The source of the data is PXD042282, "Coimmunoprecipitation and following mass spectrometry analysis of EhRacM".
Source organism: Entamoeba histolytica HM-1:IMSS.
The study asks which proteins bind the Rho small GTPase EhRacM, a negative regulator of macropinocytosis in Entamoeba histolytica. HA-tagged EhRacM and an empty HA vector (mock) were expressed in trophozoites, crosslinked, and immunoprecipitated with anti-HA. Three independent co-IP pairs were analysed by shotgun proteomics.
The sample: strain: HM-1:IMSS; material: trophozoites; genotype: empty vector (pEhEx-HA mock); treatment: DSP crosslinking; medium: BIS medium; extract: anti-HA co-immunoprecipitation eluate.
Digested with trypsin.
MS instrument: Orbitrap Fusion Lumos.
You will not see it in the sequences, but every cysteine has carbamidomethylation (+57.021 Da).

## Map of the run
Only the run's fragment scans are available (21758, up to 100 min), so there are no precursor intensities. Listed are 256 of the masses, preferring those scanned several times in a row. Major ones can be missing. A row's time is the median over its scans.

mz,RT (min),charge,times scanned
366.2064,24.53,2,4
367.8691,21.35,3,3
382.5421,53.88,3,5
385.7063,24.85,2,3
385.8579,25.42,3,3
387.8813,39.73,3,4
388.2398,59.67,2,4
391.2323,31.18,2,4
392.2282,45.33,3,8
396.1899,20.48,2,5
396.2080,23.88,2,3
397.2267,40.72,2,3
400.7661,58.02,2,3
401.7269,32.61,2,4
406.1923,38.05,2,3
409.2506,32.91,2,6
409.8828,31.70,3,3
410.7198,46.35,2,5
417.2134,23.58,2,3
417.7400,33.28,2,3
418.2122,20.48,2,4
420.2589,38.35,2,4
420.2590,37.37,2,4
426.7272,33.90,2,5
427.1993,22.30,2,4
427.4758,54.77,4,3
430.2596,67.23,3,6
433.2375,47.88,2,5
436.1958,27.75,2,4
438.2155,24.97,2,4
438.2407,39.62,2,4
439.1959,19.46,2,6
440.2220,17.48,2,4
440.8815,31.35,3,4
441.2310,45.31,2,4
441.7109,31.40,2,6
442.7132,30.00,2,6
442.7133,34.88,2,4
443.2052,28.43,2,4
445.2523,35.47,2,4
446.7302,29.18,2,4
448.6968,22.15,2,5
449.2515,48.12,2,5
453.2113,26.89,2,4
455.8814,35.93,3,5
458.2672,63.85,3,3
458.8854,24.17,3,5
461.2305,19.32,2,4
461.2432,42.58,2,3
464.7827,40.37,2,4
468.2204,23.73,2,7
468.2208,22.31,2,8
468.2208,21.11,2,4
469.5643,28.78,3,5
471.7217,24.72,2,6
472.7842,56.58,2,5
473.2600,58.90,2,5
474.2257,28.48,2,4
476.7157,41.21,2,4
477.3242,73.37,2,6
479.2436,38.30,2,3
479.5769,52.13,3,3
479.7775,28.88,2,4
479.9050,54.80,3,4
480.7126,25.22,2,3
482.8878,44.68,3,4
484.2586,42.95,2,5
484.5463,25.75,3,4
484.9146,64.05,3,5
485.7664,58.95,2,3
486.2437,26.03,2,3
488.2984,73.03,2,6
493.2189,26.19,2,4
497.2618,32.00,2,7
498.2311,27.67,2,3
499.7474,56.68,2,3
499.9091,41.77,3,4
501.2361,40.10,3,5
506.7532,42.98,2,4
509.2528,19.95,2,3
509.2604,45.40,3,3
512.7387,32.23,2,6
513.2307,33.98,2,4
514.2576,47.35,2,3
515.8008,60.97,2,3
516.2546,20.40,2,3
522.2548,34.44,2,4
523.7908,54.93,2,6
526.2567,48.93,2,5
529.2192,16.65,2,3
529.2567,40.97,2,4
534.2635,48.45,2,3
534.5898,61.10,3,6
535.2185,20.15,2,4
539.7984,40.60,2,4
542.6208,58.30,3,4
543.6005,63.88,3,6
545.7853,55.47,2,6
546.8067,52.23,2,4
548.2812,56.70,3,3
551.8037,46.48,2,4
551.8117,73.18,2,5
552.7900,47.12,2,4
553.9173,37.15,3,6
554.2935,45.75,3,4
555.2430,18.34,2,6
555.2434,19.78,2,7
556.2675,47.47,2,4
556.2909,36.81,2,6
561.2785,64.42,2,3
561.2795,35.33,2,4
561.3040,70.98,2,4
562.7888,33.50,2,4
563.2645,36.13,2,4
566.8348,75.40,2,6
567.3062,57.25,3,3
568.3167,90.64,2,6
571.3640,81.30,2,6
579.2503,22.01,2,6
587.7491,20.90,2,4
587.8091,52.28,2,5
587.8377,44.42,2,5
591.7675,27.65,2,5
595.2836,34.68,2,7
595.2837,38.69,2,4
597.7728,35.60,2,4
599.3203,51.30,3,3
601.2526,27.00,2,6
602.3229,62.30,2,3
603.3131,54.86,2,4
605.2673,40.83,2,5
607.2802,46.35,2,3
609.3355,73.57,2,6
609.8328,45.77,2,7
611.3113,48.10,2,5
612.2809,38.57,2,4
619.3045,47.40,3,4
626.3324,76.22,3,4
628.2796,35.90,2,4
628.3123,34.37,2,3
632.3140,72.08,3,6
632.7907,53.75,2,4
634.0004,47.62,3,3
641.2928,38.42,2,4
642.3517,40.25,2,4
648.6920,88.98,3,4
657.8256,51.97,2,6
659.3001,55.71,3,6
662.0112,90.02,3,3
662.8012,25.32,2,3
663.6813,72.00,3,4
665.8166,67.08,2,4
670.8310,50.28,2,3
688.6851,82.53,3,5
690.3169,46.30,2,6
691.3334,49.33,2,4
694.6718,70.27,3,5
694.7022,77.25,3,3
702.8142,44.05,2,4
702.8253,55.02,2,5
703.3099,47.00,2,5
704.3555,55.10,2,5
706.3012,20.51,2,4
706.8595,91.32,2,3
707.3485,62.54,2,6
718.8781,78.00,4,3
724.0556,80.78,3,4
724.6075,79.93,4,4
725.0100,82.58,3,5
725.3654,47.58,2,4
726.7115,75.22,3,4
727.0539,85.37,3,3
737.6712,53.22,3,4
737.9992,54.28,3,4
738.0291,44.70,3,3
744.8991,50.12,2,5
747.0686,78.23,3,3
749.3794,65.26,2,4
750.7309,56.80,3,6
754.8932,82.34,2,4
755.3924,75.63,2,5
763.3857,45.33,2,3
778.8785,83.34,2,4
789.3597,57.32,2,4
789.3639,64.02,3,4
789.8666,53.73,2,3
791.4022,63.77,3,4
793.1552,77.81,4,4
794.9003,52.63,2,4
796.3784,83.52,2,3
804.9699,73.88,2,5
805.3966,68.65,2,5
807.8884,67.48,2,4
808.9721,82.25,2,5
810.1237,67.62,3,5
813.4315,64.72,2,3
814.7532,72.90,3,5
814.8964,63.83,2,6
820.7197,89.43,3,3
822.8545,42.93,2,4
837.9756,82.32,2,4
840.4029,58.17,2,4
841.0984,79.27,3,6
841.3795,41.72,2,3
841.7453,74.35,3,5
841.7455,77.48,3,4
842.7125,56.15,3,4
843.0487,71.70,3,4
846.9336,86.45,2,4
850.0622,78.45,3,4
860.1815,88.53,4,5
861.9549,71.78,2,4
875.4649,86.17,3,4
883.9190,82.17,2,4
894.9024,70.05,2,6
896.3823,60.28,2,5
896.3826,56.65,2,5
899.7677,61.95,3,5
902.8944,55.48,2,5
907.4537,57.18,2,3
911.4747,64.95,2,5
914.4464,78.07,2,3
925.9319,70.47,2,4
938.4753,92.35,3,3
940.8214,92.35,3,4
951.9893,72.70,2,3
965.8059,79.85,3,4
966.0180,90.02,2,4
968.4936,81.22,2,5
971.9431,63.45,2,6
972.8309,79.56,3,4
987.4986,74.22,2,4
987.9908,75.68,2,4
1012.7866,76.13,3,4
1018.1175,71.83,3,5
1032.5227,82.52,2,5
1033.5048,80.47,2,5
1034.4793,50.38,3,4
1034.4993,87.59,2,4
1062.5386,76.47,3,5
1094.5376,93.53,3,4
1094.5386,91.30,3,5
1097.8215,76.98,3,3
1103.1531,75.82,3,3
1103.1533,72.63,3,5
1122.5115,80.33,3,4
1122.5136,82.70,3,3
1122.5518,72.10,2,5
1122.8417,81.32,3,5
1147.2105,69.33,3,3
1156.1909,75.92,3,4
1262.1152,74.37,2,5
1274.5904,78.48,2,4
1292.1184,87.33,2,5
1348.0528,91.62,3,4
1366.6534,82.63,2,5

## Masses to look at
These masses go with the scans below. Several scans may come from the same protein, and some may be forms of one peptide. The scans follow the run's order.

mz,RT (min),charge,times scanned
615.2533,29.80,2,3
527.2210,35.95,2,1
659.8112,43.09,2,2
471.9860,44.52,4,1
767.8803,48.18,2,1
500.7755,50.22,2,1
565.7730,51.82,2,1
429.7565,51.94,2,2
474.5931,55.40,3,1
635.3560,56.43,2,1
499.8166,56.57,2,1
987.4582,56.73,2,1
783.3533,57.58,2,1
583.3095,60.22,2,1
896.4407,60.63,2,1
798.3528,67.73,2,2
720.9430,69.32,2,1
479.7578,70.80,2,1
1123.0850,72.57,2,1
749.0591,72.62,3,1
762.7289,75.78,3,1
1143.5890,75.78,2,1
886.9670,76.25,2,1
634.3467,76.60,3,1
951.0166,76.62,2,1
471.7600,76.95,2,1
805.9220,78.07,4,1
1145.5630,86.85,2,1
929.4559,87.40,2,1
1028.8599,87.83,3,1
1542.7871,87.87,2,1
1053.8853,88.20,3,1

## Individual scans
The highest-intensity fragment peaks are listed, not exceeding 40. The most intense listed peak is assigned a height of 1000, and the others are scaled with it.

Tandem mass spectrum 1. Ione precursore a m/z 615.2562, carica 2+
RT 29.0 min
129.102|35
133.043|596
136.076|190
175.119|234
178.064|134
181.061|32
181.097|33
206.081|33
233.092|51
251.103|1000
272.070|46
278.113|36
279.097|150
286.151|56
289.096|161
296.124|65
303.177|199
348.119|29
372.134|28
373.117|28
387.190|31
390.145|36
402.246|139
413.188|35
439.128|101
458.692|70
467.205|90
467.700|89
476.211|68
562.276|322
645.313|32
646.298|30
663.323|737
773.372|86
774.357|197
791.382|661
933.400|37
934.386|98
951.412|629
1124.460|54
Fragment annotation:
ion	m/z
y_1+ +R	175.119
y_2+ +Q	303.177
y_3+ +V	402.246
y_4+ +C	562.276
y_5+ +T	663.323
y_6+ +Q	791.382
y_7+ +C	951.412
y_7++	476.211
b_2+ +DY	279.097
b_3+ +C	439.128
y_2-NH3+	286.151
y_5-H2O+	645.313
y_5-NH3+	646.298
y_6-H2O+	773.372
y_6-NH3+	774.357
y_6-H2O++	387.190
y_7-H2O+	933.400
y_7-NH3+	934.386
y_7-H2O++	467.205
y_7-NH3++	467.700
a_2+	251.103
internal-CQ	289.096
internal-CQT-H2O	372.134
internal-CQT	390.145
immonium C(cam)	133.043
immonium Y	136.076
Sequence: DYCQTCVQR (99%)
From: Ras GTPase activating protein, putative (EHI_035800, C4LY07)

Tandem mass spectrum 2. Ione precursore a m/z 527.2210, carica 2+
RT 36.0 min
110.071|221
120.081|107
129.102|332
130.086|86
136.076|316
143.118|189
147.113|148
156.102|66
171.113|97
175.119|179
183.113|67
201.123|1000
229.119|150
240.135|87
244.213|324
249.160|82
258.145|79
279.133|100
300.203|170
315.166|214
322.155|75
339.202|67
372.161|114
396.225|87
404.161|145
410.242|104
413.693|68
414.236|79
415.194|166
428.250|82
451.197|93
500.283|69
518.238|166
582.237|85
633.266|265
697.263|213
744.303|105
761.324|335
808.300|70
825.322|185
Fragment annotation:
ion	m/z
y_1+ +R	175.119
y_2+ +M[+15.9949]	322.155
y_3+ +E	451.197
y_4+ +M	582.237
y_5+ +D	697.263
y_6+ +Q	825.322
b_2+ +DI	229.119
y_4-CH4SO+	518.238
y_5-CH4SO+	633.266
y_6-CH4SO+	761.324
y_6-NH3+	808.300
y_6-H2O++	404.161
a_2+	201.123
Sequence: DIQDMEM[+15.9949]R (98%)
From: Ras GTPase activating protein, putative (EHI_035800, C4LY07)

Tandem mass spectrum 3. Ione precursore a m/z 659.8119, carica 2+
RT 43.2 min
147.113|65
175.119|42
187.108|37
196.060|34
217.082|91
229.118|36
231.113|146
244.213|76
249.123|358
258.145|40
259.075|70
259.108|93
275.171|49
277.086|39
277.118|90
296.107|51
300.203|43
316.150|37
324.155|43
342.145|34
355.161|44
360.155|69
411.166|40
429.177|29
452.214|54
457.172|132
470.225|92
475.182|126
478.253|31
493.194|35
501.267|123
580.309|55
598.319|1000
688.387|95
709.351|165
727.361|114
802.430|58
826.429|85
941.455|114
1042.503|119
Fragment annotation:
ion	m/z
y_1+ +K	147.113
y_2+ +Q	275.171
y_4+ +PE	501.267
y_5+ +P	598.319
y_6+ +E	727.361
y_7+ +V	826.429
y_8+ +D	941.455
y_9+ +T	1042.503
b_2+ +EF	277.118
b_4+ +TD	493.194
y_2-NH3+	258.145
y_5-H2O+	580.309
y_6-H2O+	709.351
b_2-H2O+	259.108
b_3-H2O+	360.155
b_4-H2O+	475.182
a_2+	249.123
internal-TD	217.082
internal-VE	229.118
internal-TDV	316.150
internal-EPP	324.155
internal-PEQ	355.161
internal-PPEQ	452.214
Sequence: EFTDVEPPEQK (99%)
From: Ras GTPase activating protein, putative (EHI_035800, C4LY07)

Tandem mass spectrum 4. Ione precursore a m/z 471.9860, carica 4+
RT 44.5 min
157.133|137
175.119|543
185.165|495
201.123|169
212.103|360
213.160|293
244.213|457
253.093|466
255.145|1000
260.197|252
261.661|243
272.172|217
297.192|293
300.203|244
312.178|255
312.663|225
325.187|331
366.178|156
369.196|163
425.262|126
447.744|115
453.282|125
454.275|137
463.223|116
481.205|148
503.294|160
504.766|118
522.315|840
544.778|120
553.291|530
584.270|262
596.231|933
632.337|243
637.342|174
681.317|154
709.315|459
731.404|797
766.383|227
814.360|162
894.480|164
Fragment annotation:
ion	m/z
y_1+ +R	175.119
y_2+ +H	312.178
y_3+ +L	425.262
y_4+ +P	522.315
y_4++	261.661
y_5+ +D	637.342
y_6+ +E	766.383
y_7+ +K	894.480
y_7++	447.744
y_8++ +N	504.766
y_9++ +P	553.291
y_9+++	369.196
b_2+ +DH	253.093
b_3+ +L	366.178
b_4+ +D	481.205
b_5+ +D	596.231
b_6+ +L	709.315
y_9-NH3++	544.778
a_6+	681.317
internal-PN	212.103
internal-PNKED	584.270
Sequence: DHLDDLAPNKEDPLHR (99%)
From: Ras GTPase activating protein, putative (EHI_035800, C4LY07)

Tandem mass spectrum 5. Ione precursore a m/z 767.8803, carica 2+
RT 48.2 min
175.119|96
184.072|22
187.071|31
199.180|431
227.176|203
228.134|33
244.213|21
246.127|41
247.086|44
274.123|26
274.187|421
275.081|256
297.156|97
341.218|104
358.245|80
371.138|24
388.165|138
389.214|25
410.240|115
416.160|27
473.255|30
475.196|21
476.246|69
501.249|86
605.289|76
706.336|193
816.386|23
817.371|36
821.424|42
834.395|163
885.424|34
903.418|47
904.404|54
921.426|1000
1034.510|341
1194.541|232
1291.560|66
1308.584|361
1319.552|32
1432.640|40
Fragment annotation:
ion	m/z
y_1+ +R	175.119
y_2+ +V	274.187
y_3+ +D	389.214
y_4+ +S	476.246
y_5+ +E	605.289
y_6+ +T	706.336
y_7+ +Q	834.395
y_8+ +S	921.426
y_9+ +I	1034.510
y_10+ +C	1194.541
y_11+ +N	1308.584
b_2+ +LI	227.176
b_3+ +N	341.218
b_4+ +C	501.249
y_7-H2O+	816.386
y_7-NH3+	817.371
y_8-H2O+	903.418
y_8-NH3+	904.404
y_11-NH3+	1291.560
a_2+	199.180
a_4+	473.255
internal-IN	228.134
internal-CI-CO	246.127
internal-NC-CO	247.086
internal-CI	274.123
internal-NC	275.081
internal-INC	388.165
internal-NCIS	475.196
Sequence: LINCISQTESDVR (99%)
From: Ras GTPase activating protein, putative (EHI_035800, C4LY07)

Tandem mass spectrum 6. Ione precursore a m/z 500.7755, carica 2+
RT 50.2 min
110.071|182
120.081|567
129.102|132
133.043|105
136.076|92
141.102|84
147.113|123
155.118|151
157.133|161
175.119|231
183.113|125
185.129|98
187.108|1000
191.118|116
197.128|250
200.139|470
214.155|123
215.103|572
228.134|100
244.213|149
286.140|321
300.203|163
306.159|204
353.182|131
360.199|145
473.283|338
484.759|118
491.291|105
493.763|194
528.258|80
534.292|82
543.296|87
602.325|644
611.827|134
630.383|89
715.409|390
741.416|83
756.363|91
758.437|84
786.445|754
Fragment annotation:
ion	m/z
y_1+ +R	175.119
y_3+ +AN	360.199
y_4+ +I	473.283
y_5+ +E	602.325
y_6+ +L	715.409
y_7+ +A	786.445
b_2+ +DV	215.103
b_3+ +A	286.140
a_2+	187.108
internal-AL-CO	157.133
internal-AL	185.129
Sequence: DVALEIANR (99%)
From: Ras GTPase activating protein, putative (EHI_035800, C4LY07)

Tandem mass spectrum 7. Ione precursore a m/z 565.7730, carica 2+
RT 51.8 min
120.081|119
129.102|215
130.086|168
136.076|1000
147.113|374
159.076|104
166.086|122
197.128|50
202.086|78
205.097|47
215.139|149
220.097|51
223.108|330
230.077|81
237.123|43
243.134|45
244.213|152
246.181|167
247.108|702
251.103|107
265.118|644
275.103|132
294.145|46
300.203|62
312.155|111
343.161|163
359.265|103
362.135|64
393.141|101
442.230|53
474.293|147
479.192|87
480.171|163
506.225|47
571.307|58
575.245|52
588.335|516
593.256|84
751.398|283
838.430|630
Fragment annotation:
ion	m/z
y_1+ +K	147.113
y_2+ +V	246.181
y_3+ +L	359.265
y_4+ +D	474.293
y_5+ +N	588.335
y_6+ +Y	751.398
y_7+ +S	838.430
y_1-H2O+	129.102
y_1-NH3+	130.086
y_5-NH3+	571.307
b_2-H2O+	275.103
b_3-H2O+	362.135
a_2+	265.118
internal-YS-CO	223.108
internal-ND	230.077
internal-YS	251.103
internal-NDL	343.161
internal-YND	393.141
internal-NDLV	442.230
internal-SYND	480.171
internal-YNDL	506.225
immonium Y	136.076
Sequence: EYSYNDLVK (99%)
From: Ras GTPase activating protein, putative (EHI_035800, C4LY07)

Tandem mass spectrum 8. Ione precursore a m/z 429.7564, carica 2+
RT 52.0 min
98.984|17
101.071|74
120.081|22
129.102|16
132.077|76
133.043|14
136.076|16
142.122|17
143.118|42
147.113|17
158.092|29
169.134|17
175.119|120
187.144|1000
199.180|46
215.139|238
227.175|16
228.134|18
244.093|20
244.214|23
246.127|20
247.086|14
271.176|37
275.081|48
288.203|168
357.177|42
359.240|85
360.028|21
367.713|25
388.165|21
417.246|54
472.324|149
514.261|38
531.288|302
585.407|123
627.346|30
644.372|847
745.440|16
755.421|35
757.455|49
Fragment annotation:
ion	m/z
y_1+ +R	175.119
y_2+ +I	288.203
y_3+ +E	417.246
y_4+ +N	531.288
y_5+ +L	644.372
y_6+ +L	757.455
b_2+ +TL	215.139
y_1-NH3+	158.092
y_2-NH3+	271.176
y_4-NH3+	514.261
y_5-NH3+	627.346
a_2+	187.144
internal-LL-CO	199.180
internal-LL	227.175
internal-LN	228.134
internal-NE	244.093
internal-LNE	357.177
Sequence: TLLNEIR (99%)
From: Ras GTPase activating protein, putative (EHI_035800, C4LY07)

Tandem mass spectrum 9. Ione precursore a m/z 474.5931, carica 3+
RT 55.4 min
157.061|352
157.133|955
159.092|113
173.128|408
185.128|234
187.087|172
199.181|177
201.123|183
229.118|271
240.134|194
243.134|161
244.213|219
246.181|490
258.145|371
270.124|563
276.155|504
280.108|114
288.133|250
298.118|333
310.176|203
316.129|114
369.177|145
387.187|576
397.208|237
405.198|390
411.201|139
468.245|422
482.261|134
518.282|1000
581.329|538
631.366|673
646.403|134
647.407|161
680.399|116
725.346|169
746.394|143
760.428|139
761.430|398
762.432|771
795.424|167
Fragment annotation:
ion	m/z
y_2+ +YK	310.176
y_3+ +S	397.208
y_4+ +A	468.245
y_5+ +L	581.329
y_6+ +V	680.399
y_7+ +D	795.424
b_2-NH3+	240.134
b_3-NH3+	369.177
b_4-NH3+	482.261
b_6-NH3+	725.346
Sequence: QKELQDVLASYK (99%)
From: Ras GTPase activating protein, putative (EHI_035800, C4LY07)

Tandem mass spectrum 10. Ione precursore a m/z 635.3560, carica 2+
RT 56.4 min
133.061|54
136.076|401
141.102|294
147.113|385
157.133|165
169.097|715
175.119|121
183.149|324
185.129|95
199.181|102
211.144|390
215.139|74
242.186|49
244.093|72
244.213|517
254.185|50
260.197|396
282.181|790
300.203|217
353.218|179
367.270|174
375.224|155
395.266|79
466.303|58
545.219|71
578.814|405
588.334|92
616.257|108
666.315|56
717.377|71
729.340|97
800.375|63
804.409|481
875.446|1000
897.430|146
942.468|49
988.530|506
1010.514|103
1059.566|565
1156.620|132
Fragment annotation:
ion	m/z
y_1+ +K	147.113
y_2+ +I	260.197
y_3+ +D	375.224
y_5+ +NV	588.334
y_6+ +E	717.377
y_7+ +S	804.409
y_8+ +A	875.446
y_9+ +I	988.530
y_10+ +A	1059.566
y_11+ +P	1156.620
y_11++	578.814
b_2+ +LP	211.144
b_3+ +A	282.181
b_4+ +I	395.266
b_5+ +A	466.303
b_10+	1010.514
y_2-H2O+	242.186
a_2+	183.149
a_3+	254.185
a_4+	367.270
internal-PA-CO	141.102
internal-AI-CO	157.133
internal-PA	169.097
internal-AI	185.129
internal-EN	244.093
internal-PAIA	353.218
Sequence: LPAIASENVDIK (99%)
From: Ras GTPase activating protein, putative (EHI_035800, C4LY07)

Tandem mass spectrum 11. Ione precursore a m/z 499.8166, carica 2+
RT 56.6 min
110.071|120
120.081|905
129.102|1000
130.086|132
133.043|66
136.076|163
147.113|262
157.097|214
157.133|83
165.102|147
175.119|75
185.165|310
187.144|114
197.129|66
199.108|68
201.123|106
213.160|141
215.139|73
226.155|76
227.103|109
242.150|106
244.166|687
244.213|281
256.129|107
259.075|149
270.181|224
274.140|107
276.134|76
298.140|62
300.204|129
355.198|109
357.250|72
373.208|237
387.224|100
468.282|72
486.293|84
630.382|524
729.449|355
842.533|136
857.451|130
Fragment annotation:
ion	m/z
y_1+ +K	147.113
y_2+ +P	244.166
y_3+ +I	357.250
y_6+ +SSV	630.382
y_7+ +V	729.449
y_8+ +I	842.533
b_2+ +GV	157.097
b_3+ +I	270.181
y_1-NH3+	130.086
y_2-H2O+	226.155
a_2+	129.102
internal-VI-CO	185.165
internal-VI	213.160
internal-VSS-H2O	256.129
internal-VSS	274.140
internal-VSSV	373.208
internal-IVSS	387.224
Sequence: GVIVSSVIPK (99%)
From: Ras GTPase activating protein, putative (EHI_035800, C4LY07)

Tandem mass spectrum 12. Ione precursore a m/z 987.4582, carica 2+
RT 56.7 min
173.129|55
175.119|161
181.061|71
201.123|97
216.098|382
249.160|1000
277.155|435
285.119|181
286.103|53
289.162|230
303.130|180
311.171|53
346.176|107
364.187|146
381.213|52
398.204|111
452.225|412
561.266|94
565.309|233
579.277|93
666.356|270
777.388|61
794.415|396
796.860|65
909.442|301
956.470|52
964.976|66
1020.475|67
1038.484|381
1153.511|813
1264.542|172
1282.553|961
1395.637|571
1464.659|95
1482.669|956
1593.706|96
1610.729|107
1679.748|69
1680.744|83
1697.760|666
Fragment annotation:
ion	m/z
y_1+ +R	175.119
y_2+ +N	289.162
y_3+ +Y	452.225
y_4+ +L	565.309
y_5+ +T	666.356
y_6+ +Q	794.415
y_7+ +D	909.442
y_8+ +E	1038.484
y_9+ +D	1153.511
y_10+ +E	1282.553
y_11+ +L	1395.637
y_12+ +S	1482.669
y_13+ +Q	1610.729
y_14+ +S	1697.760
b_2+ +YI	277.155
b_3+ +S	364.187
b_5+ +QS	579.277
y_6-NH3+	777.388
y_8-H2O+	1020.475
y_10-H2O+	1264.542
y_12-H2O+	1464.659
y_13-NH3+	1593.706
y_13-H2O++	796.860
y_14-H2O+	1679.748
y_14-NH3+	1680.744
b_3-H2O+	346.176
b_5-H2O+	561.266
a_2+	249.160
internal-IS-CO	173.129
internal-IS	201.123
internal-SQ	216.098
internal-SQS-H2O	285.119
internal-SQS	303.130
Sequence: YISQSLEDEDQTLYNR (99%)
From: Ras GTPase activating protein, putative (EHI_035800, C4LY07)

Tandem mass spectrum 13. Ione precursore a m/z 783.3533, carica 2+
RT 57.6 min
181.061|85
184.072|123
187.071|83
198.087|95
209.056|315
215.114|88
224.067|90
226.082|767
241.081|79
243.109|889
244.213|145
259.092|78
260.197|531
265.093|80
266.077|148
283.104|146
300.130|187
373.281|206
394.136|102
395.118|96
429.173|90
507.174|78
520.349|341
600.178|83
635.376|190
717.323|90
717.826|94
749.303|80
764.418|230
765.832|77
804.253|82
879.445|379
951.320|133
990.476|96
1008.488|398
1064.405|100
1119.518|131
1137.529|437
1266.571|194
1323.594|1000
Fragment annotation:
ion	m/z
y_2+ +LK	260.197
y_3+ +I	373.281
y_4+ +F	520.349
y_5+ +D	635.376
y_6+ +E	764.418
y_7+ +D	879.445
y_8+ +E	1008.488
y_9+ +E	1137.529
y_10+ +E	1266.571
y_11+ +G	1323.594
b_2+ +NQ	243.109
b_3+ +G	300.130
b_4+ +E	429.173
y_8-H2O+	990.476
y_9-H2O+	1119.518
y_12-H2O++	717.323
b_2-NH3+	226.082
b_3-NH3+	283.104
a_2+	215.114
internal-GE	187.071
internal-EE-H2O	241.081
internal-EE	259.092
internal-DEDF	507.174
y_12-H2O++ isotope	717.826
Sequence: NQGEEEDEDFILK (99%)
From: Ras GTPase activating protein, putative (EHI_035800, C4LY07)

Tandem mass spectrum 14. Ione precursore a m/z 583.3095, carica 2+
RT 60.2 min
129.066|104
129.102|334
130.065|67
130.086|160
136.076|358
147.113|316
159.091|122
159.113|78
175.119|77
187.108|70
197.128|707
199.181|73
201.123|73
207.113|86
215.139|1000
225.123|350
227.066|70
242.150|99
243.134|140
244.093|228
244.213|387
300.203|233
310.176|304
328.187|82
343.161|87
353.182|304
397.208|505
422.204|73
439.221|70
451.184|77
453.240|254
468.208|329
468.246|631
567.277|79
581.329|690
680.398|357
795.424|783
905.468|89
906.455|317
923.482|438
Against scan 9, this peptide measures about 256.15 Da lighter. Recurring here: that scan's y_2+, y_3+, y_4+, y_5+, y_6+ and y_7+.
Fragment annotation:
ion	m/z
y_1+ +K	147.113
y_2+ +Y	310.176
y_3+ +S	397.208
y_4+ +A	468.246
y_5+ +L	581.329
y_6+ +V	680.398
y_7+ +D	795.424
y_8+ +Q	923.482
b_2+ +EL	243.134
y_1-H2O+	129.102
y_1-NH3+	130.086
y_8-H2O+	905.468
y_8-NH3+	906.455
y_8-H2O++	453.240
b_2-H2O+	225.123
b_3-H2O+	353.182
b_4-H2O+	468.208
b_5-H2O+	567.277
a_2+	215.139
internal-LQ	242.150
internal-QD	244.093
internal-DVL	328.187
internal-QDV	343.161
immonium Y	136.076
Sequence: ELQDVLASYK (99%)
From: Ras GTPase activating protein, putative (EHI_035800, C4LY07)

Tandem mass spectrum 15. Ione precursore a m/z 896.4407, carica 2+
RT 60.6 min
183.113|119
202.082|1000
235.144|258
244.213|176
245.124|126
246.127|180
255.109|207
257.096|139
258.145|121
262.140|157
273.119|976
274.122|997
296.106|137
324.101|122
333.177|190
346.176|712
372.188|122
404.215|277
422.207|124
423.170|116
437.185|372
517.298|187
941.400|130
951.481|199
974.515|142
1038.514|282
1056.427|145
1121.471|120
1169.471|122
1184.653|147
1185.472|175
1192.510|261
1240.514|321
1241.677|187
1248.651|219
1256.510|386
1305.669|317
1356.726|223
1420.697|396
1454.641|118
Fragment annotation:
ion	m/z
y_2+ +DK	262.140
y_3+ +A	333.177
y_4+ +A	404.215
y_5+ +L	517.298
y_9+	951.481
y_10+ +S	1038.514
y_12+ +PL	1248.651
y_13+ +G	1305.669
y_14+ +D	1420.697
b_2+ +NS	202.082
b_3+ +A	273.119
b_4+ +V	372.188
y_10-CH4SO+	974.515
y_12-CH4SO+	1184.653
y_13-CH4SO+	1241.677
b_3-H2O+	255.109
a_3+	245.124
internal-SAV	258.145
Sequence: NSAVDGPLSSSM[+15.9949]ILAADK (99%)
From: Ras GTPase activating protein, putative (EHI_035800, C4LY07)
Probably co-isolated: LCYVAEDFNEEM[+15.9949]QK/2 at m/z 896.38, with b_2+ 274.122, y_3+ 422.207, b_3+ 437.185, y_7+ 941.400, y_8+ 1056.427, y_9+ 1185.472, y_10+ 1256.510

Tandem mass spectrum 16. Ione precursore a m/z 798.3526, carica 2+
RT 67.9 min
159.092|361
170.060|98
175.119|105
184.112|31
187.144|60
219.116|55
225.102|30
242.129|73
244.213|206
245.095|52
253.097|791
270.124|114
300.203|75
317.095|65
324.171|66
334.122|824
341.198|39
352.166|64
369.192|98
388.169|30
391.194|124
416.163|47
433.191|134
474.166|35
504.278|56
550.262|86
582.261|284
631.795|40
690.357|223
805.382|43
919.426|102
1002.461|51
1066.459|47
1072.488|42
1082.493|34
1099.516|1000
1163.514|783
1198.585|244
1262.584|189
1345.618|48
Fragment annotation:
ion	m/z
y_1+ +R	175.119
y_3+ +SE	391.194
y_4+ +I	504.278
y_5+ +W	690.357
y_6+ +D	805.382
y_7+ +N	919.426
y_8+ +M[+15.9949]	1066.459
y_9+ +P	1163.514
y_9++	582.261
y_10+ +V	1262.584
y_10++	631.795
b_2+ +WM[+15.9949]	334.122
b_3+ +V	433.191
y_8-CH4SO+	1002.461
y_9-CH4SO+	1099.516
y_9-CH4SO++	550.262
y_10-CH4SO+	1198.585
y_11-CH4SO+	1345.618
b_2-CH4SO+	270.124
b_3-CH4SO+	369.192
internal-PM[+15.9949]	245.095
internal-PM[+15.9949]ND	474.166
immonium W	159.092
Sequence: WM[+15.9949]VPM[+15.9949]NDWISER (99%)
From: Ras GTPase activating protein, putative (EHI_035800, C4LY07)

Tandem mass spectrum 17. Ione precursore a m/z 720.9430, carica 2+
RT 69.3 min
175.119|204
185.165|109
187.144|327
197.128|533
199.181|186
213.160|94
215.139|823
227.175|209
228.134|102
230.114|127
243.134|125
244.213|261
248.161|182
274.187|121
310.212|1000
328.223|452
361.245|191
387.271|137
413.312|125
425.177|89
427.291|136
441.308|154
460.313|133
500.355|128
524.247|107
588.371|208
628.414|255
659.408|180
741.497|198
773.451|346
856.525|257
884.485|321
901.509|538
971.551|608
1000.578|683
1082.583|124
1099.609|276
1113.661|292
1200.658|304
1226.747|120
Fragment annotation:
ion	m/z
y_2+ +TK	248.161
y_3+ +L	361.245
y_4+ +V	460.313
y_6+ +GA	588.371
y_7+ +A	659.408
y_8+ +N	773.451
y_9+ +Q	901.509
y_10+ +V	1000.578
y_11+ +L	1113.661
y_12+ +L	1226.747
b_2+ +IT	215.139
b_3+ +L	328.223
b_4+ +L	441.308
y_9-NH3+	884.485
b_2-H2O+	197.128
b_3-H2O+	310.212
a_2+	187.144
a_4+	413.312
internal-LV-CO	185.165
internal-LL-CO	199.181
internal-LV	213.160
internal-LL	227.175
internal-VQ	228.134
internal-TLLV	427.291
Sequence: ITLLVQNAGAVLTK (99%)
From: Ras GTPase activating protein, putative (EHI_035800, C4LY07)
Probably co-isolated: ELTQDDIQLLVR/2 at m/z 721.90, with y_1+ 175.119, b_2+ 243.134, y_2+ 274.187, y_3+ 387.271, y_4+ 500.355, y_5+ 628.414, y_6+ 741.497, y_7+ 856.525, y_8+ 971.551, y_9+ 1099.609, y_10+ 1200.658

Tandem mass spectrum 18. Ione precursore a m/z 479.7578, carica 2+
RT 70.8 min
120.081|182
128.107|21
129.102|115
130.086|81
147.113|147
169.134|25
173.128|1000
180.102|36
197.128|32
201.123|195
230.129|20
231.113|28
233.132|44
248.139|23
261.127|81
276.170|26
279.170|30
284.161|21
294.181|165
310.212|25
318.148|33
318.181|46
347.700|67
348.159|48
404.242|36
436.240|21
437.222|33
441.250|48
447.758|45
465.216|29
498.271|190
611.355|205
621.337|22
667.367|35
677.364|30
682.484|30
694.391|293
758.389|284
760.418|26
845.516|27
Fragment annotation:
ion	m/z
y_1+ +K	147.113
y_2+ +F	294.181
y_3+ +F	441.250
y_4+ +G	498.271
y_5+ +L	611.355
y_6+ +M[+15.9949]	758.389
y_7++ +L	436.240
b_2+ +SL	201.123
b_3+ +M[+15.9949]	348.159
y_1-H2O+	129.102
y_1-NH3+	130.086
y_2-H2O+	276.170
y_6-CH4SO+	694.391
y_7-CH4SO++	404.242
b_3-CH4SO+	284.161
a_2+	173.128
prec-CH4SO++	447.758
internal-LM[+15.9949]-CO	233.132
internal-LM[+15.9949]	261.127
internal-M[+15.9949]LG	318.148
internal-LGF	318.181
internal-M[+15.9949]LGF	465.216
immonium F	120.081
Sequence: SLM[+15.9949]LGFFK (99%)
From: Ras GTPase activating protein, putative (EHI_035800, C4LY07)

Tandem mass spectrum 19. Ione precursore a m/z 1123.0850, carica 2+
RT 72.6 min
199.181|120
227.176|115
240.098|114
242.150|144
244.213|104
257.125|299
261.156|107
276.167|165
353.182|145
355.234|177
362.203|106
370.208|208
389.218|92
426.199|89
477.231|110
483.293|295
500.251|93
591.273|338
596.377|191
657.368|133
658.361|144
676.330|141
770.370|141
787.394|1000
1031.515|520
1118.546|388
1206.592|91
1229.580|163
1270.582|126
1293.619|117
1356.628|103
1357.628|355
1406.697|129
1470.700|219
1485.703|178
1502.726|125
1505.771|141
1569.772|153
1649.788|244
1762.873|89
Fragment annotation:
ion	m/z
y_2+ +NK	261.156
y_3+ +T	362.203
y_4+ +D	477.231
y_5+ +N	591.273
y_7+ +PV	787.394
y_9+ +PF	1031.515
y_10+ +S	1118.546
y_13+ +QQQ	1502.726
y_14+ +F	1649.788
y_15+ +L	1762.873
b_2+ +IL	227.176
b_3+ +Q	355.234
b_4+ +Q	483.293
b_5+ +L	596.377
y_7-NH3+	770.370
y_11-NH3+	1229.580
y_12-NH3+	1357.628
y_13-NH3+	1485.703
a_2+	199.181
internal-LQ	242.150
internal-QQ	257.125
internal-LQQ	370.208
internal-QLF	389.218
internal-PVND	426.199
Sequence: ILQQLFQQQSPFPVNDTNK (99%)
From: Ras GTPase activating protein, putative (EHI_035800, C4LY07)

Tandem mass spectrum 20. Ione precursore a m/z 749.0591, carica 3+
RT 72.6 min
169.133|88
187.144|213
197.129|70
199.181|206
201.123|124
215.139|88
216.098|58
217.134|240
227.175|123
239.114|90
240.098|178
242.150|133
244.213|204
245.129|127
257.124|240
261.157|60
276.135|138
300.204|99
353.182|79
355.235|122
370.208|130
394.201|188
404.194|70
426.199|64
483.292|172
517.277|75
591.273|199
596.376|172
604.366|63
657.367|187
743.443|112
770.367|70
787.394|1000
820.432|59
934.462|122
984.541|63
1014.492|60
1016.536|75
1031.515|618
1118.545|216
Same neutral mass as scan 19, in a different charge state and at about the same time. Recurring here: that scan's b_3+, b_4+, b_5+, y_2+, y_5+, y_7+, y_9+ and y_10+.
Fragment annotation:
ion	m/z
y_2+ +NK	261.157
y_5+ +NDT	591.273
y_7+ +PV	787.394
y_7++	394.201
y_8+ +F	934.462
y_9+ +P	1031.515
y_10+ +S	1118.545
b_2+ +IL	227.175
b_3+ +Q	355.235
b_4+ +Q	483.292
b_5+ +L	596.376
b_6+ +F	743.443
y_7-NH3+	770.367
y_9-NH3+	1014.492
a_2+	199.181
internal-PV-CO	169.133
internal-PV	197.129
internal-QS	216.098
internal-PF-CO	217.134
internal-LQ	242.150
internal-PF	245.129
internal-QQ	257.124
internal-FQ	276.135
internal-LQQ	370.208
internal-FQQ	404.194
internal-PVND	426.199
internal-QQLF	517.277
Sequence: ILQQLFQQQSPFPVNDTNK (99%)
From: Ras GTPase activating protein, putative (EHI_035800, C4LY07)

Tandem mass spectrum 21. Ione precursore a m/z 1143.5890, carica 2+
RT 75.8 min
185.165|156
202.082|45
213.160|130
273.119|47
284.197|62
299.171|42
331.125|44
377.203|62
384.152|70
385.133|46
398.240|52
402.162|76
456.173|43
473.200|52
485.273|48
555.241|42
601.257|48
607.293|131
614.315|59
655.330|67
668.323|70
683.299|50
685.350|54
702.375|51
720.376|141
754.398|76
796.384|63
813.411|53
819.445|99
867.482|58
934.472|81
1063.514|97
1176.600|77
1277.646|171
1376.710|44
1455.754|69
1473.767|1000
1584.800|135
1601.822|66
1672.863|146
Fragment annotation:
ion	m/z
y_3+ +TEK	377.203
y_5+ +TE	607.293
y_6+ +L	720.376
y_7+ +V	819.445
y_8+ +D	934.472
y_9+ +E	1063.514
y_10+ +L	1176.600
y_11+ +T	1277.646
y_12+ +V	1376.710
y_13+ +P	1473.767
y_14+ +Q	1601.822
y_15+ +A	1672.863
b_2+ +VI	213.160
b_3+ +A	284.197
b_4+ +N	398.240
b_5+ +S	485.273
b_6+ +E	614.315
b_7+ +A	685.350
b_8+ +Q	813.411
y_13-H2O+	1455.754
y_14-NH3+	1584.800
b_7-NH3+	668.323
b_8-NH3+	796.384
a_2+	185.165
internal-NS	202.082
internal-ANS	273.119
internal-IAN	299.171
internal-NSE	331.125
internal-ANSE	402.162
internal-PVTLED	655.330
Sequence: VIANSEAQPVTLEDVLTETEK (99%)
From: Ras GTPase activating protein, putative (EHI_035800, C4LY07)

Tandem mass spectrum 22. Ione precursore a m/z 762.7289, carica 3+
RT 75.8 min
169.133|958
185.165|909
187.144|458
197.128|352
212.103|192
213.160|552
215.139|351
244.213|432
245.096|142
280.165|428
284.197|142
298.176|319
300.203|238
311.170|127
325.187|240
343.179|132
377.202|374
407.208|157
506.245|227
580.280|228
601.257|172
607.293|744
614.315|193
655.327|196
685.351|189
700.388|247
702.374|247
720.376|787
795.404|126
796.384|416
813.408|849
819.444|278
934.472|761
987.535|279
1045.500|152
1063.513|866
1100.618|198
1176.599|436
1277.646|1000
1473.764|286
The same neutral mass as scan 21, at another charge and at about the same time. Shared peaks include scan 21's y_5+, y_6+, y_7+, y_8+, y_9+, y_10+, y_11+ and y_13+.
Fragment annotation:
ion	m/z
y_3+ +TEK	377.202
y_4+ +E	506.245
y_5+ +T	607.293
y_6+ +L	720.376
y_7+ +V	819.444
y_8+ +D	934.472
y_9+ +E	1063.513
y_10+ +L	1176.599
y_11+ +T	1277.646
y_13+ +PV	1473.764
b_2+ +VI	213.160
b_3+ +A	284.197
b_6+ +NSE	614.315
b_7+ +A	685.351
b_8+ +Q	813.408
y_9-H2O+	1045.500
b_8-H2O+	795.404
b_8-NH3+	796.384
a_2+	185.165
internal-TL-CO	187.144
internal-TL	215.139
internal-PVT-H2O	280.165
internal-PVT	298.176
internal-QPV	325.187
internal-PVTLED	655.327
Sequence: VIANSEAQPVTLEDVLTETEK (99%)
From: Ras GTPase activating protein, putative (EHI_035800, C4LY07)
Probably co-isolated: VPNIISSIPEVDLK/2 at m/z 762.44, with b_2+ 197.128, b_3+ 311.170, y_6+ 700.388, y_9+ 987.535, y_10+ 1100.618

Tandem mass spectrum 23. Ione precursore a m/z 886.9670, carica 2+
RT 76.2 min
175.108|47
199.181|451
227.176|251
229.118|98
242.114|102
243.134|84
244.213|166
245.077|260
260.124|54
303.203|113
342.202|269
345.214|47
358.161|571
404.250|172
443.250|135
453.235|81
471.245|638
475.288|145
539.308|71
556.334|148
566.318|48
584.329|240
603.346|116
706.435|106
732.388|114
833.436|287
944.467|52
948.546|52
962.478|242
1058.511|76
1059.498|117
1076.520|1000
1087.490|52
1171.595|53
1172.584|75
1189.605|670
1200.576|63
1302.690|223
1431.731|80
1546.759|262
Fragment annotation:
ion	m/z
y_3+ +GVK	303.203
y_4+ +T	404.250
y_5+ +A	475.288
y_6+ +Q	603.346
y_7+ +E	732.388
y_8+ +T	833.436
y_9+ +E	962.478
y_10+ +N	1076.520
y_11+ +I	1189.605
y_12+ +L	1302.690
y_13+ +E	1431.731
y_14+ +D	1546.759
b_2+ +IL	227.176
b_3+ +D	342.202
b_4+ +E	471.245
b_5+ +L	584.329
y_9-H2O+	944.467
y_10-H2O+	1058.511
y_10-NH3+	1059.498
y_11-H2O+	1171.595
y_11-NH3+	1172.584
b_4-H2O+	453.235
b_5-H2O+	566.318
a_2+	199.181
a_4+	443.250
a_5+	556.334
internal-LD	229.118
internal-EL	243.134
internal-DE	245.077
internal-LDE	358.161
Sequence: ILDELINETEQATGVK (99%)
From: Ras GTPase activating protein, putative (EHI_035800, C4LY07)

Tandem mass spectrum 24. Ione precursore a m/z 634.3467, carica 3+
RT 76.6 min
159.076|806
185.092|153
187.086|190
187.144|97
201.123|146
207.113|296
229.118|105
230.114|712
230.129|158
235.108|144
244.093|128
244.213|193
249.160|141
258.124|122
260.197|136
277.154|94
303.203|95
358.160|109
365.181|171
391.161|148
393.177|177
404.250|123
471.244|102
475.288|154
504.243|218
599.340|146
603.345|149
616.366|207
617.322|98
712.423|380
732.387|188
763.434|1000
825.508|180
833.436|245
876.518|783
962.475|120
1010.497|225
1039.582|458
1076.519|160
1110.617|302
Relative to scan 23, this peptide measures about 128.10 Da heavier. Shared peaks include that scan's y_3+, y_4+, y_5+, y_6+, y_7+, y_8+, y_9+ and y_10+. Shifted by that mass: that scan's b_4+ to 599.340 (b_5+ here), b_5+ to 712.423 (b_6+ here).
Fragment annotation:
ion	m/z
y_3+ +GVK	303.203
y_4+ +T	404.250
y_5+ +A	475.288
y_6+ +Q	603.345
y_7+ +E	732.387
y_8+ +T	833.436
y_9+ +E	962.475
y_10+ +N	1076.519
b_5+	599.340
b_6+ +L	712.423
b_7+ +I	825.508
internal-LDE	358.160
internal-ILDE	471.244
Sequence: KILDELINETEQATGVK (99%)
From: Ras GTPase activating protein, putative (EHI_035800, C4LY07)
Probably co-isolated: SAAYIFNEILK/2 at m/z 634.85, with b_2+ 159.076, b_3+ 230.114, y_2+ 260.197, b_4+ 393.177, y_5+ 616.366, y_6+ 763.434, y_7+ 876.518, y_8+ 1039.582, y_9+ 1110.617

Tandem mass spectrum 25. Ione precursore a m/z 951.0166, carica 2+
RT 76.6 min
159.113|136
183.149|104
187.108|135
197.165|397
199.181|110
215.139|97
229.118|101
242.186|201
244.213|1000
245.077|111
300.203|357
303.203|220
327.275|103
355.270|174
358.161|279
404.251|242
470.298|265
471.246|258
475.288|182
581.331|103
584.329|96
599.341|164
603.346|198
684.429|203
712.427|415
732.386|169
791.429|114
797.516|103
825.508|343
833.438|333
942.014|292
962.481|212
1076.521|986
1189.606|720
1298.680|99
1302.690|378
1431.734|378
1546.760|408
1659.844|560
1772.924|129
The same neutral mass as scan 24, in a different charge state and at about the same time. Shared peaks include that scan's y_3+, y_4+, y_5+, y_6+, y_7+, y_8+, y_9+ and y_10+.
Fragment annotation:
ion	m/z
y_3+ +GVK	303.203
y_4+ +T	404.251
y_5+ +A	475.288
y_6+ +Q	603.346
y_7+ +E	732.386
y_8+ +T	833.438
y_9+ +E	962.481
y_10+ +N	1076.521
y_11+ +I	1189.606
y_12+ +L	1302.690
y_13+ +E	1431.734
y_14+ +D	1546.760
y_15+ +L	1659.844
y_16+ +I	1772.924
b_2+ +KI	242.186
b_3+ +L	355.270
b_4+ +D	470.298
b_5+ +E	599.341
b_6+ +L	712.427
b_7+ +I	825.508
b_11+	1298.680
b_5-H2O+	581.331
a_3+	327.275
a_6+	684.429
a_7+	797.516
prec-H2O++	942.014
internal-LD	229.118
internal-DE	245.077
internal-LDE	358.161
internal-ILDE	471.246
Sequence: KILDELINETEQATGVK (99%)
From: Ras GTPase activating protein, putative (EHI_035800, C4LY07)

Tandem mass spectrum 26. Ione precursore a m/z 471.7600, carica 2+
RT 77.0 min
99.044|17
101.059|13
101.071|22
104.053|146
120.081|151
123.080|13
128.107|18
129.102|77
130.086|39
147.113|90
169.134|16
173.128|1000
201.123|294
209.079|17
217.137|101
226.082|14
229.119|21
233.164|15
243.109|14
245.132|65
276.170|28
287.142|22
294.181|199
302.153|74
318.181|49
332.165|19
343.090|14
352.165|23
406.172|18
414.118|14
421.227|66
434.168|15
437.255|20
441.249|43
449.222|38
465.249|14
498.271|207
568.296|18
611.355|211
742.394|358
Relative to scan 18, the neutral mass is about 16.00 Da lighter. Shared peaks include that scan's b_2+, y_1+, y_2+, y_3+, y_4+ and y_5+. Moved by the same mass: that scan's b_3+ to 332.165, y_6+ to 742.394.
Fragment annotation:
ion	m/z
y_1+ +K	147.113
y_2+ +F	294.181
y_3+ +F	441.249
y_4+ +G	498.271
y_5+ +L	611.355
y_6+ +M	742.394
b_2+ +SL	201.123
b_3+ +M	332.165
y_1-H2O+	129.102
y_1-NH3+	130.086
y_2-H2O+	276.170
a_2+	173.128
internal-LM-CO	217.137
internal-LM	245.132
internal-MLG	302.153
internal-LGF	318.181
internal-GFF	352.165
internal-MLGF	449.222
internal-LGFF	465.249
immonium M	104.053
immonium F	120.081
Sequence: SLMLGFFK (99%)
From: Ras GTPase activating protein, putative (EHI_035800, C4LY07)

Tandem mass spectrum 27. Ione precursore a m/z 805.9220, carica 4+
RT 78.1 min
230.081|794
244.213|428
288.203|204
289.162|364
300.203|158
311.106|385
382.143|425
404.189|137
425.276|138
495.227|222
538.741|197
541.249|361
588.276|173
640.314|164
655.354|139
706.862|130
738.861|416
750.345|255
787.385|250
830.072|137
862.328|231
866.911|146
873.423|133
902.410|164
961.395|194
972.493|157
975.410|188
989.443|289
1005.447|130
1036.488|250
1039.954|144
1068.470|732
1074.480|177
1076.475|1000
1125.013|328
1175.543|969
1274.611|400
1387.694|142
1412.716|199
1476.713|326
Fragment annotation:
ion	m/z
y_2+ +IR	288.203
y_5+ +HTE	655.354
y_8+ +SM[+15.9949]F	1036.488
y_12+	1476.713
y_12++	738.861
b_2+ +YM[+15.9949]	311.106
b_3+ +A	382.143
b_4+ +L	495.227
y_8-CH4SO+	972.493
y_12-CH4SO+	1412.716
y_12-CH4SO++	706.862
internal-PTIL	425.276
Sequence: YM[+15.9949]ALIQDVKPTILIEPTEISM[+15.9949]FHTEIR (90%)
From: Ras GTPase activating protein, putative (EHI_035800, C4LY07)

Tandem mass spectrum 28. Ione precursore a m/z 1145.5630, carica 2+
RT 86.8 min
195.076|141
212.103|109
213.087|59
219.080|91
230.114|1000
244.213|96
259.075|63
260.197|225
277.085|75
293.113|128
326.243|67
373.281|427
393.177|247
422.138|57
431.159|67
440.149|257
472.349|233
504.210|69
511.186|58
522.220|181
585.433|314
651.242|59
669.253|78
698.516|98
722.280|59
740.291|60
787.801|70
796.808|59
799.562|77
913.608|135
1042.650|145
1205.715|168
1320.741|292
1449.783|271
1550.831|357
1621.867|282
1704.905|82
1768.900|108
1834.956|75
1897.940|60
Fragment annotation:
ion	m/z
y_2+ +LK	260.197
y_3+ +L	373.281
y_4+ +V	472.349
y_5+ +L	585.433
y_6+ +I	698.516
y_7+ +T	799.562
y_8+ +N	913.608
y_9+ +E	1042.650
y_10+ +Y	1205.715
y_11+ +D	1320.741
y_12+ +E	1449.783
y_13+ +T	1550.831
y_14+ +A	1621.867
y_15+ +M[+15.9949]	1768.900
y_16+ +E	1897.940
b_2+ +TQ	230.114
b_3+ +Y	393.177
b_4+ +E	522.220
b_5+ +M[+15.9949]	669.253
b_6+ +A	740.291
y_15-CH4SO+	1704.905
b_2-H2O+	212.103
b_2-NH3+	213.087
b_4-H2O+	504.210
b_5-H2O+	651.242
b_6-H2O+	722.280
internal-M[+15.9949]A	219.080
internal-EM[+15.9949]-H2O	259.075
internal-EM[+15.9949]	277.085
internal-YE	293.113
internal-ILV	326.243
internal-YEM[+15.9949]-H2O	422.138
internal-YEM[+15.9949]	440.149
internal-YEM[+15.9949]A	511.186
Sequence: TQYEM[+15.9949]ATEDYENTILVLLK (99%)
From: Ras GTPase activating protein, putative (EHI_035800, C4LY07)

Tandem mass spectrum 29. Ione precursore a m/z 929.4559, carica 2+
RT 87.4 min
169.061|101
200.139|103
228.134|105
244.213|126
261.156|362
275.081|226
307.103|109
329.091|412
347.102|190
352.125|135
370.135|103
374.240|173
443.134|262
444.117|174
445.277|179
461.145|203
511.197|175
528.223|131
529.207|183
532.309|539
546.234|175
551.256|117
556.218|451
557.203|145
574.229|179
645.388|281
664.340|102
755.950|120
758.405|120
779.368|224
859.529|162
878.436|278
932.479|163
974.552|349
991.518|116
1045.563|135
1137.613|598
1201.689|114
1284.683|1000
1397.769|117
Fragment annotation:
ion	m/z
y_2+ +NK	261.156
y_3+ +I	374.240
y_4+ +A	445.277
y_5+ +S	532.309
y_6+ +I	645.388
y_8+ +TI	859.529
y_9+ +D	974.552
y_10+ +Y	1137.613
y_11+ +F	1284.683
y_12+ +I	1397.769
b_3+ +EGC	347.102
b_4+ +N	461.145
b_5+ +I	574.229
b_2-H2O+	169.061
b_3-H2O+	329.091
b_4-H2O+	443.134
b_4-NH3+	444.117
b_5-H2O+	556.218
b_5-NH3+	557.203
a_5+	546.234
internal-NI-CO	200.139
internal-NI	228.134
internal-CN	275.081
Sequence: EGCNIFYDTIISAINK (99%)
From: Ras GTPase activating protein, putative (EHI_035800, C4LY07)

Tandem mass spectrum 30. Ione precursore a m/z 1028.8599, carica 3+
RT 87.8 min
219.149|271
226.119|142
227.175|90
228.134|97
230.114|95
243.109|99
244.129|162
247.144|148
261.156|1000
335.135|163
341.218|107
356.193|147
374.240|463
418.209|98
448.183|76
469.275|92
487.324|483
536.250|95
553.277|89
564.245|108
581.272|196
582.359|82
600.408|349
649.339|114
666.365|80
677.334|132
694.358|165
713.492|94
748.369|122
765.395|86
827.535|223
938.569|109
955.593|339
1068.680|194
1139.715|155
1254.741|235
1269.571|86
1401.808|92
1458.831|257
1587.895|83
Fragment annotation:
ion	m/z
y_2+ +NK	261.156
y_3+ +I	374.240
y_4+ +L	487.324
y_5+ +L	600.408
y_6+ +I	713.492
y_7+ +N	827.535
y_8+ +Q	955.593
y_9+ +I	1068.680
y_10+ +A	1139.715
y_11+ +D	1254.741
y_12+ +F	1401.808
y_13+ +G	1458.831
b_2+ +FV	247.144
b_4+ +GN	418.209
b_5+ +Y	581.272
b_6+ +I	694.358
b_7+ +A	765.395
b_12+	1269.571
y_2-NH3+	244.129
y_8-NH3+	938.569
b_5-NH3+	564.245
b_6-NH3+	677.334
b_7-NH3+	748.369
a_2+	219.149
a_5+	553.277
a_6+	666.365
internal-IL	227.175
internal-NI	228.134
internal-TQ	230.114
internal-QN	243.109
internal-GNY	335.135
internal-NIL	341.218
internal-IQN	356.193
internal-QGFD	448.183
internal-IQNI	469.275
Sequence: FVGNYIASSSNETQQGFDAIQNILLINK (99%)
From: Ras GTPase activating protein, putative (EHI_035800, C4LY07)

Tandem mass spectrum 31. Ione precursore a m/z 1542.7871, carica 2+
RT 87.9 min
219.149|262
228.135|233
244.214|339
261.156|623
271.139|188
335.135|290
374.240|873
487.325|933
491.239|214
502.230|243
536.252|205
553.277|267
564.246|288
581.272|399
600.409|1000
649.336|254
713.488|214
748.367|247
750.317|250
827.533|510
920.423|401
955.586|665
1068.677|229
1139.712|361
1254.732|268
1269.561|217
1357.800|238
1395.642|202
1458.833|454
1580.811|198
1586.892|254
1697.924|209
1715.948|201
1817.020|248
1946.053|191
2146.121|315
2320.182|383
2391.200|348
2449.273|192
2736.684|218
The same neutral mass as scan 30, at another charge and at about the same time. The peaks in common include that scan's y_5+, y_6+, y_7+, y_8+, y_9+, y_10+, y_11+ and y_13+.
Fragment annotation:
ion	m/z
y_2+ +NK	261.156
y_3+ +I	374.240
y_4+ +L	487.325
y_5+ +L	600.409
y_6+ +I	713.488
y_7+ +N	827.533
y_8+ +Q	955.586
y_9+ +I	1068.677
y_10+ +A	1139.712
y_11+ +D	1254.732
y_13+ +GF	1458.833
y_14+ +Q	1586.892
y_19+	2146.121
y_21+ +SS	2320.182
y_22+ +A	2391.200
b_5+	581.272
b_12+	1269.561
y_15-NH3+	1697.924
b_5-NH3+	564.246
b_7-NH3+	748.367
a_2+	219.149
a_5+	553.277
internal-NI	228.135
internal-VGN	271.139
internal-GNY	335.135
Sequence: FVGNYIASSSNETQQGFDAIQNILLINK (99%)
From: Ras GTPase activating protein, putative (EHI_035800, C4LY07)

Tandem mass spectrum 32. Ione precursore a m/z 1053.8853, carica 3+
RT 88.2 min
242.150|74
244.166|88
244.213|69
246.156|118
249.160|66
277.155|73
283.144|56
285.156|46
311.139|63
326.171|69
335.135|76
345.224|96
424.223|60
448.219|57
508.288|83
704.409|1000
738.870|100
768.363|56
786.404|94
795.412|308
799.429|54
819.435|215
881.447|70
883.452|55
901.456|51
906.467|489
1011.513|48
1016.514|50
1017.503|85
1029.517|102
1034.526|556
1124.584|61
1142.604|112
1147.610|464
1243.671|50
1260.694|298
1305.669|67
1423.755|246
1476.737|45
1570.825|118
Fragment annotation:
ion	m/z
y_2+ +AR	246.156
y_3+ +V	345.224
y_4+ +Y	508.288
y_6+ +PV	704.409
y_7+ +D	819.435
y_8+ +S	906.467
y_9+ +Q	1034.526
y_10+ +L	1147.610
y_11+ +L	1260.694
y_12+ +Y	1423.755
y_13+ +F	1570.825
b_8+	901.456
b_9+ +Q	1029.517
b_10+ +L	1142.604
b_11+ +Y	1305.669
b_13+ +GN	1476.737
b_13++	738.870
b_14++ +L	795.412
y_9-H2O+	1016.514
y_9-NH3+	1017.503
y_11-NH3+	1243.671
b_3-H2O+	326.171
b_8-H2O+	883.452
b_9-H2O+	1011.513
b_10-H2O+	1124.584
b_14-H2O++	786.404
internal-LQ	242.150
internal-LY-CO	249.160
internal-LY	277.155
internal-FY-CO	283.144
internal-GNL	285.156
internal-FY	311.139
internal-YGN	335.135
internal-LFY	424.223
internal-LYGN	448.219
Sequence: ETISNDKLQLYGNLFYLLQSDPVYVAR (99%)
From: Ras GTPase activating protein, putative (EHI_035800, C4LY07)

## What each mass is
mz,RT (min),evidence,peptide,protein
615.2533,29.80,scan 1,DYCQTCVQR,"Ras GTPase activating protein, putative (C4LY07)"
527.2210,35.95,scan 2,DIQDMEM[+15.9949]R,"Ras GTPase activating protein, putative (C4LY07)"
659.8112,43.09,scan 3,EFTDVEPPEQK,"Ras GTPase activating protein, putative (C4LY07)"
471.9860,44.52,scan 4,DHLDDLAPNKEDPLHR,"Ras GTPase activating protein, putative (C4LY07)"
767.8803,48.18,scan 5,LINCISQTESDVR,"Ras GTPase activating protein, putative (C4LY07)"
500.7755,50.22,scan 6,DVALEIANR,"Ras GTPase activating protein, putative (C4LY07)"
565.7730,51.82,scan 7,EYSYNDLVK,"Ras GTPase activating protein, putative (C4LY07)"
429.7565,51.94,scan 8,TLLNEIR,"Ras GTPase activating protein, putative (C4LY07)"
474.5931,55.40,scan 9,QKELQDVLASYK,"Ras GTPase activating protein, putative (C4LY07)"
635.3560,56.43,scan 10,LPAIASENVDIK,"Ras GTPase activating protein, putative (C4LY07)"
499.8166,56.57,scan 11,GVIVSSVIPK,"Ras GTPase activating protein, putative (C4LY07)"
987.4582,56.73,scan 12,YISQSLEDEDQTLYNR,"Ras GTPase activating protein, putative (C4LY07)"
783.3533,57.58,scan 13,NQGEEEDEDFILK,"Ras GTPase activating protein, putative (C4LY07)"
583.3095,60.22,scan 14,ELQDVLASYK,"Ras GTPase activating protein, putative (C4LY07)"
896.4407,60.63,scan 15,NSAVDGPLSSSM[+15.9949]ILAADK,"Ras GTPase activating protein, putative (C4LY07)"
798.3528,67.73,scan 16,WM[+15.9949]VPM[+15.9949]NDWISER,"Ras GTPase activating protein, putative (C4LY07)"
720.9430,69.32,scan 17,ITLLVQNAGAVLTK,"Ras GTPase activating protein, putative (C4LY07)"
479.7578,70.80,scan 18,SLM[+15.9949]LGFFK,"Ras GTPase activating protein, putative (C4LY07)"
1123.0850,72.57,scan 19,ILQQLFQQQSPFPVNDTNK,"Ras GTPase activating protein, putative (C4LY07)"
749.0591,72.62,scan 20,ILQQLFQQQSPFPVNDTNK,"Ras GTPase activating protein, putative (C4LY07)"
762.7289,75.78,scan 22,VIANSEAQPVTLEDVLTETEK,"Ras GTPase activating protein, putative (C4LY07)"
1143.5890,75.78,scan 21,VIANSEAQPVTLEDVLTETEK,"Ras GTPase activating protein, putative (C4LY07)"
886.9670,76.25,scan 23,ILDELINETEQATGVK,"Ras GTPase activating protein, putative (C4LY07)"
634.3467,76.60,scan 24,KILDELINETEQATGVK,"Ras GTPase activating protein, putative (C4LY07)"
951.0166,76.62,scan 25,KILDELINETEQATGVK,"Ras GTPase activating protein, putative (C4LY07)"
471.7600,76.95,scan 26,SLMLGFFK,"Ras GTPase activating protein, putative (C4LY07)"
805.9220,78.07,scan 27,YM[+15.9949]ALIQDVKPTILIEPTEISM[+15.9949]FHTEIR,"Ras GTPase activating protein, putative (C4LY07)"
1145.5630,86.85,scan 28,TQYEM[+15.9949]ATEDYENTILVLLK,"Ras GTPase activating protein, putative (C4LY07)"
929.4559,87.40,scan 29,EGCNIFYDTIISAINK,"Ras GTPase activating protein, putative (C4LY07)"
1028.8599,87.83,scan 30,FVGNYIASSSNETQQGFDAIQNILLINK,"Ras GTPase activating protein, putative (C4LY07)"
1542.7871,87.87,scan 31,FVGNYIASSSNETQQGFDAIQNILLINK,"Ras GTPase activating protein, putative (C4LY07)"
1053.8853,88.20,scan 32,ETISNDKLQLYGNLFYLLQSDPVYVAR,"Ras GTPase activating protein, putative (C4LY07)"

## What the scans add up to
- Scans 1, 2, 3, 4, 5, 6, 7, 8, 9, 10, 11, 12, 13, 14, 15, 16, 17, 18, 19, 20, 21, 22, 23, 24, 25, 26, 27, 28, 29, 30, 31 and 32: 27 peptides of Ras GTPase activating protein, putative (EHI_035800, C4LY07). These scans cover residues 6-42, 76-88, 95-101, 109-130, 146-185, 280-296, 326-341, 381-439, 449-459, 465-507, 532-547, 550-578, 620-628, 653-673, 695-703, 705-714 and 738-749 of its 787 residues.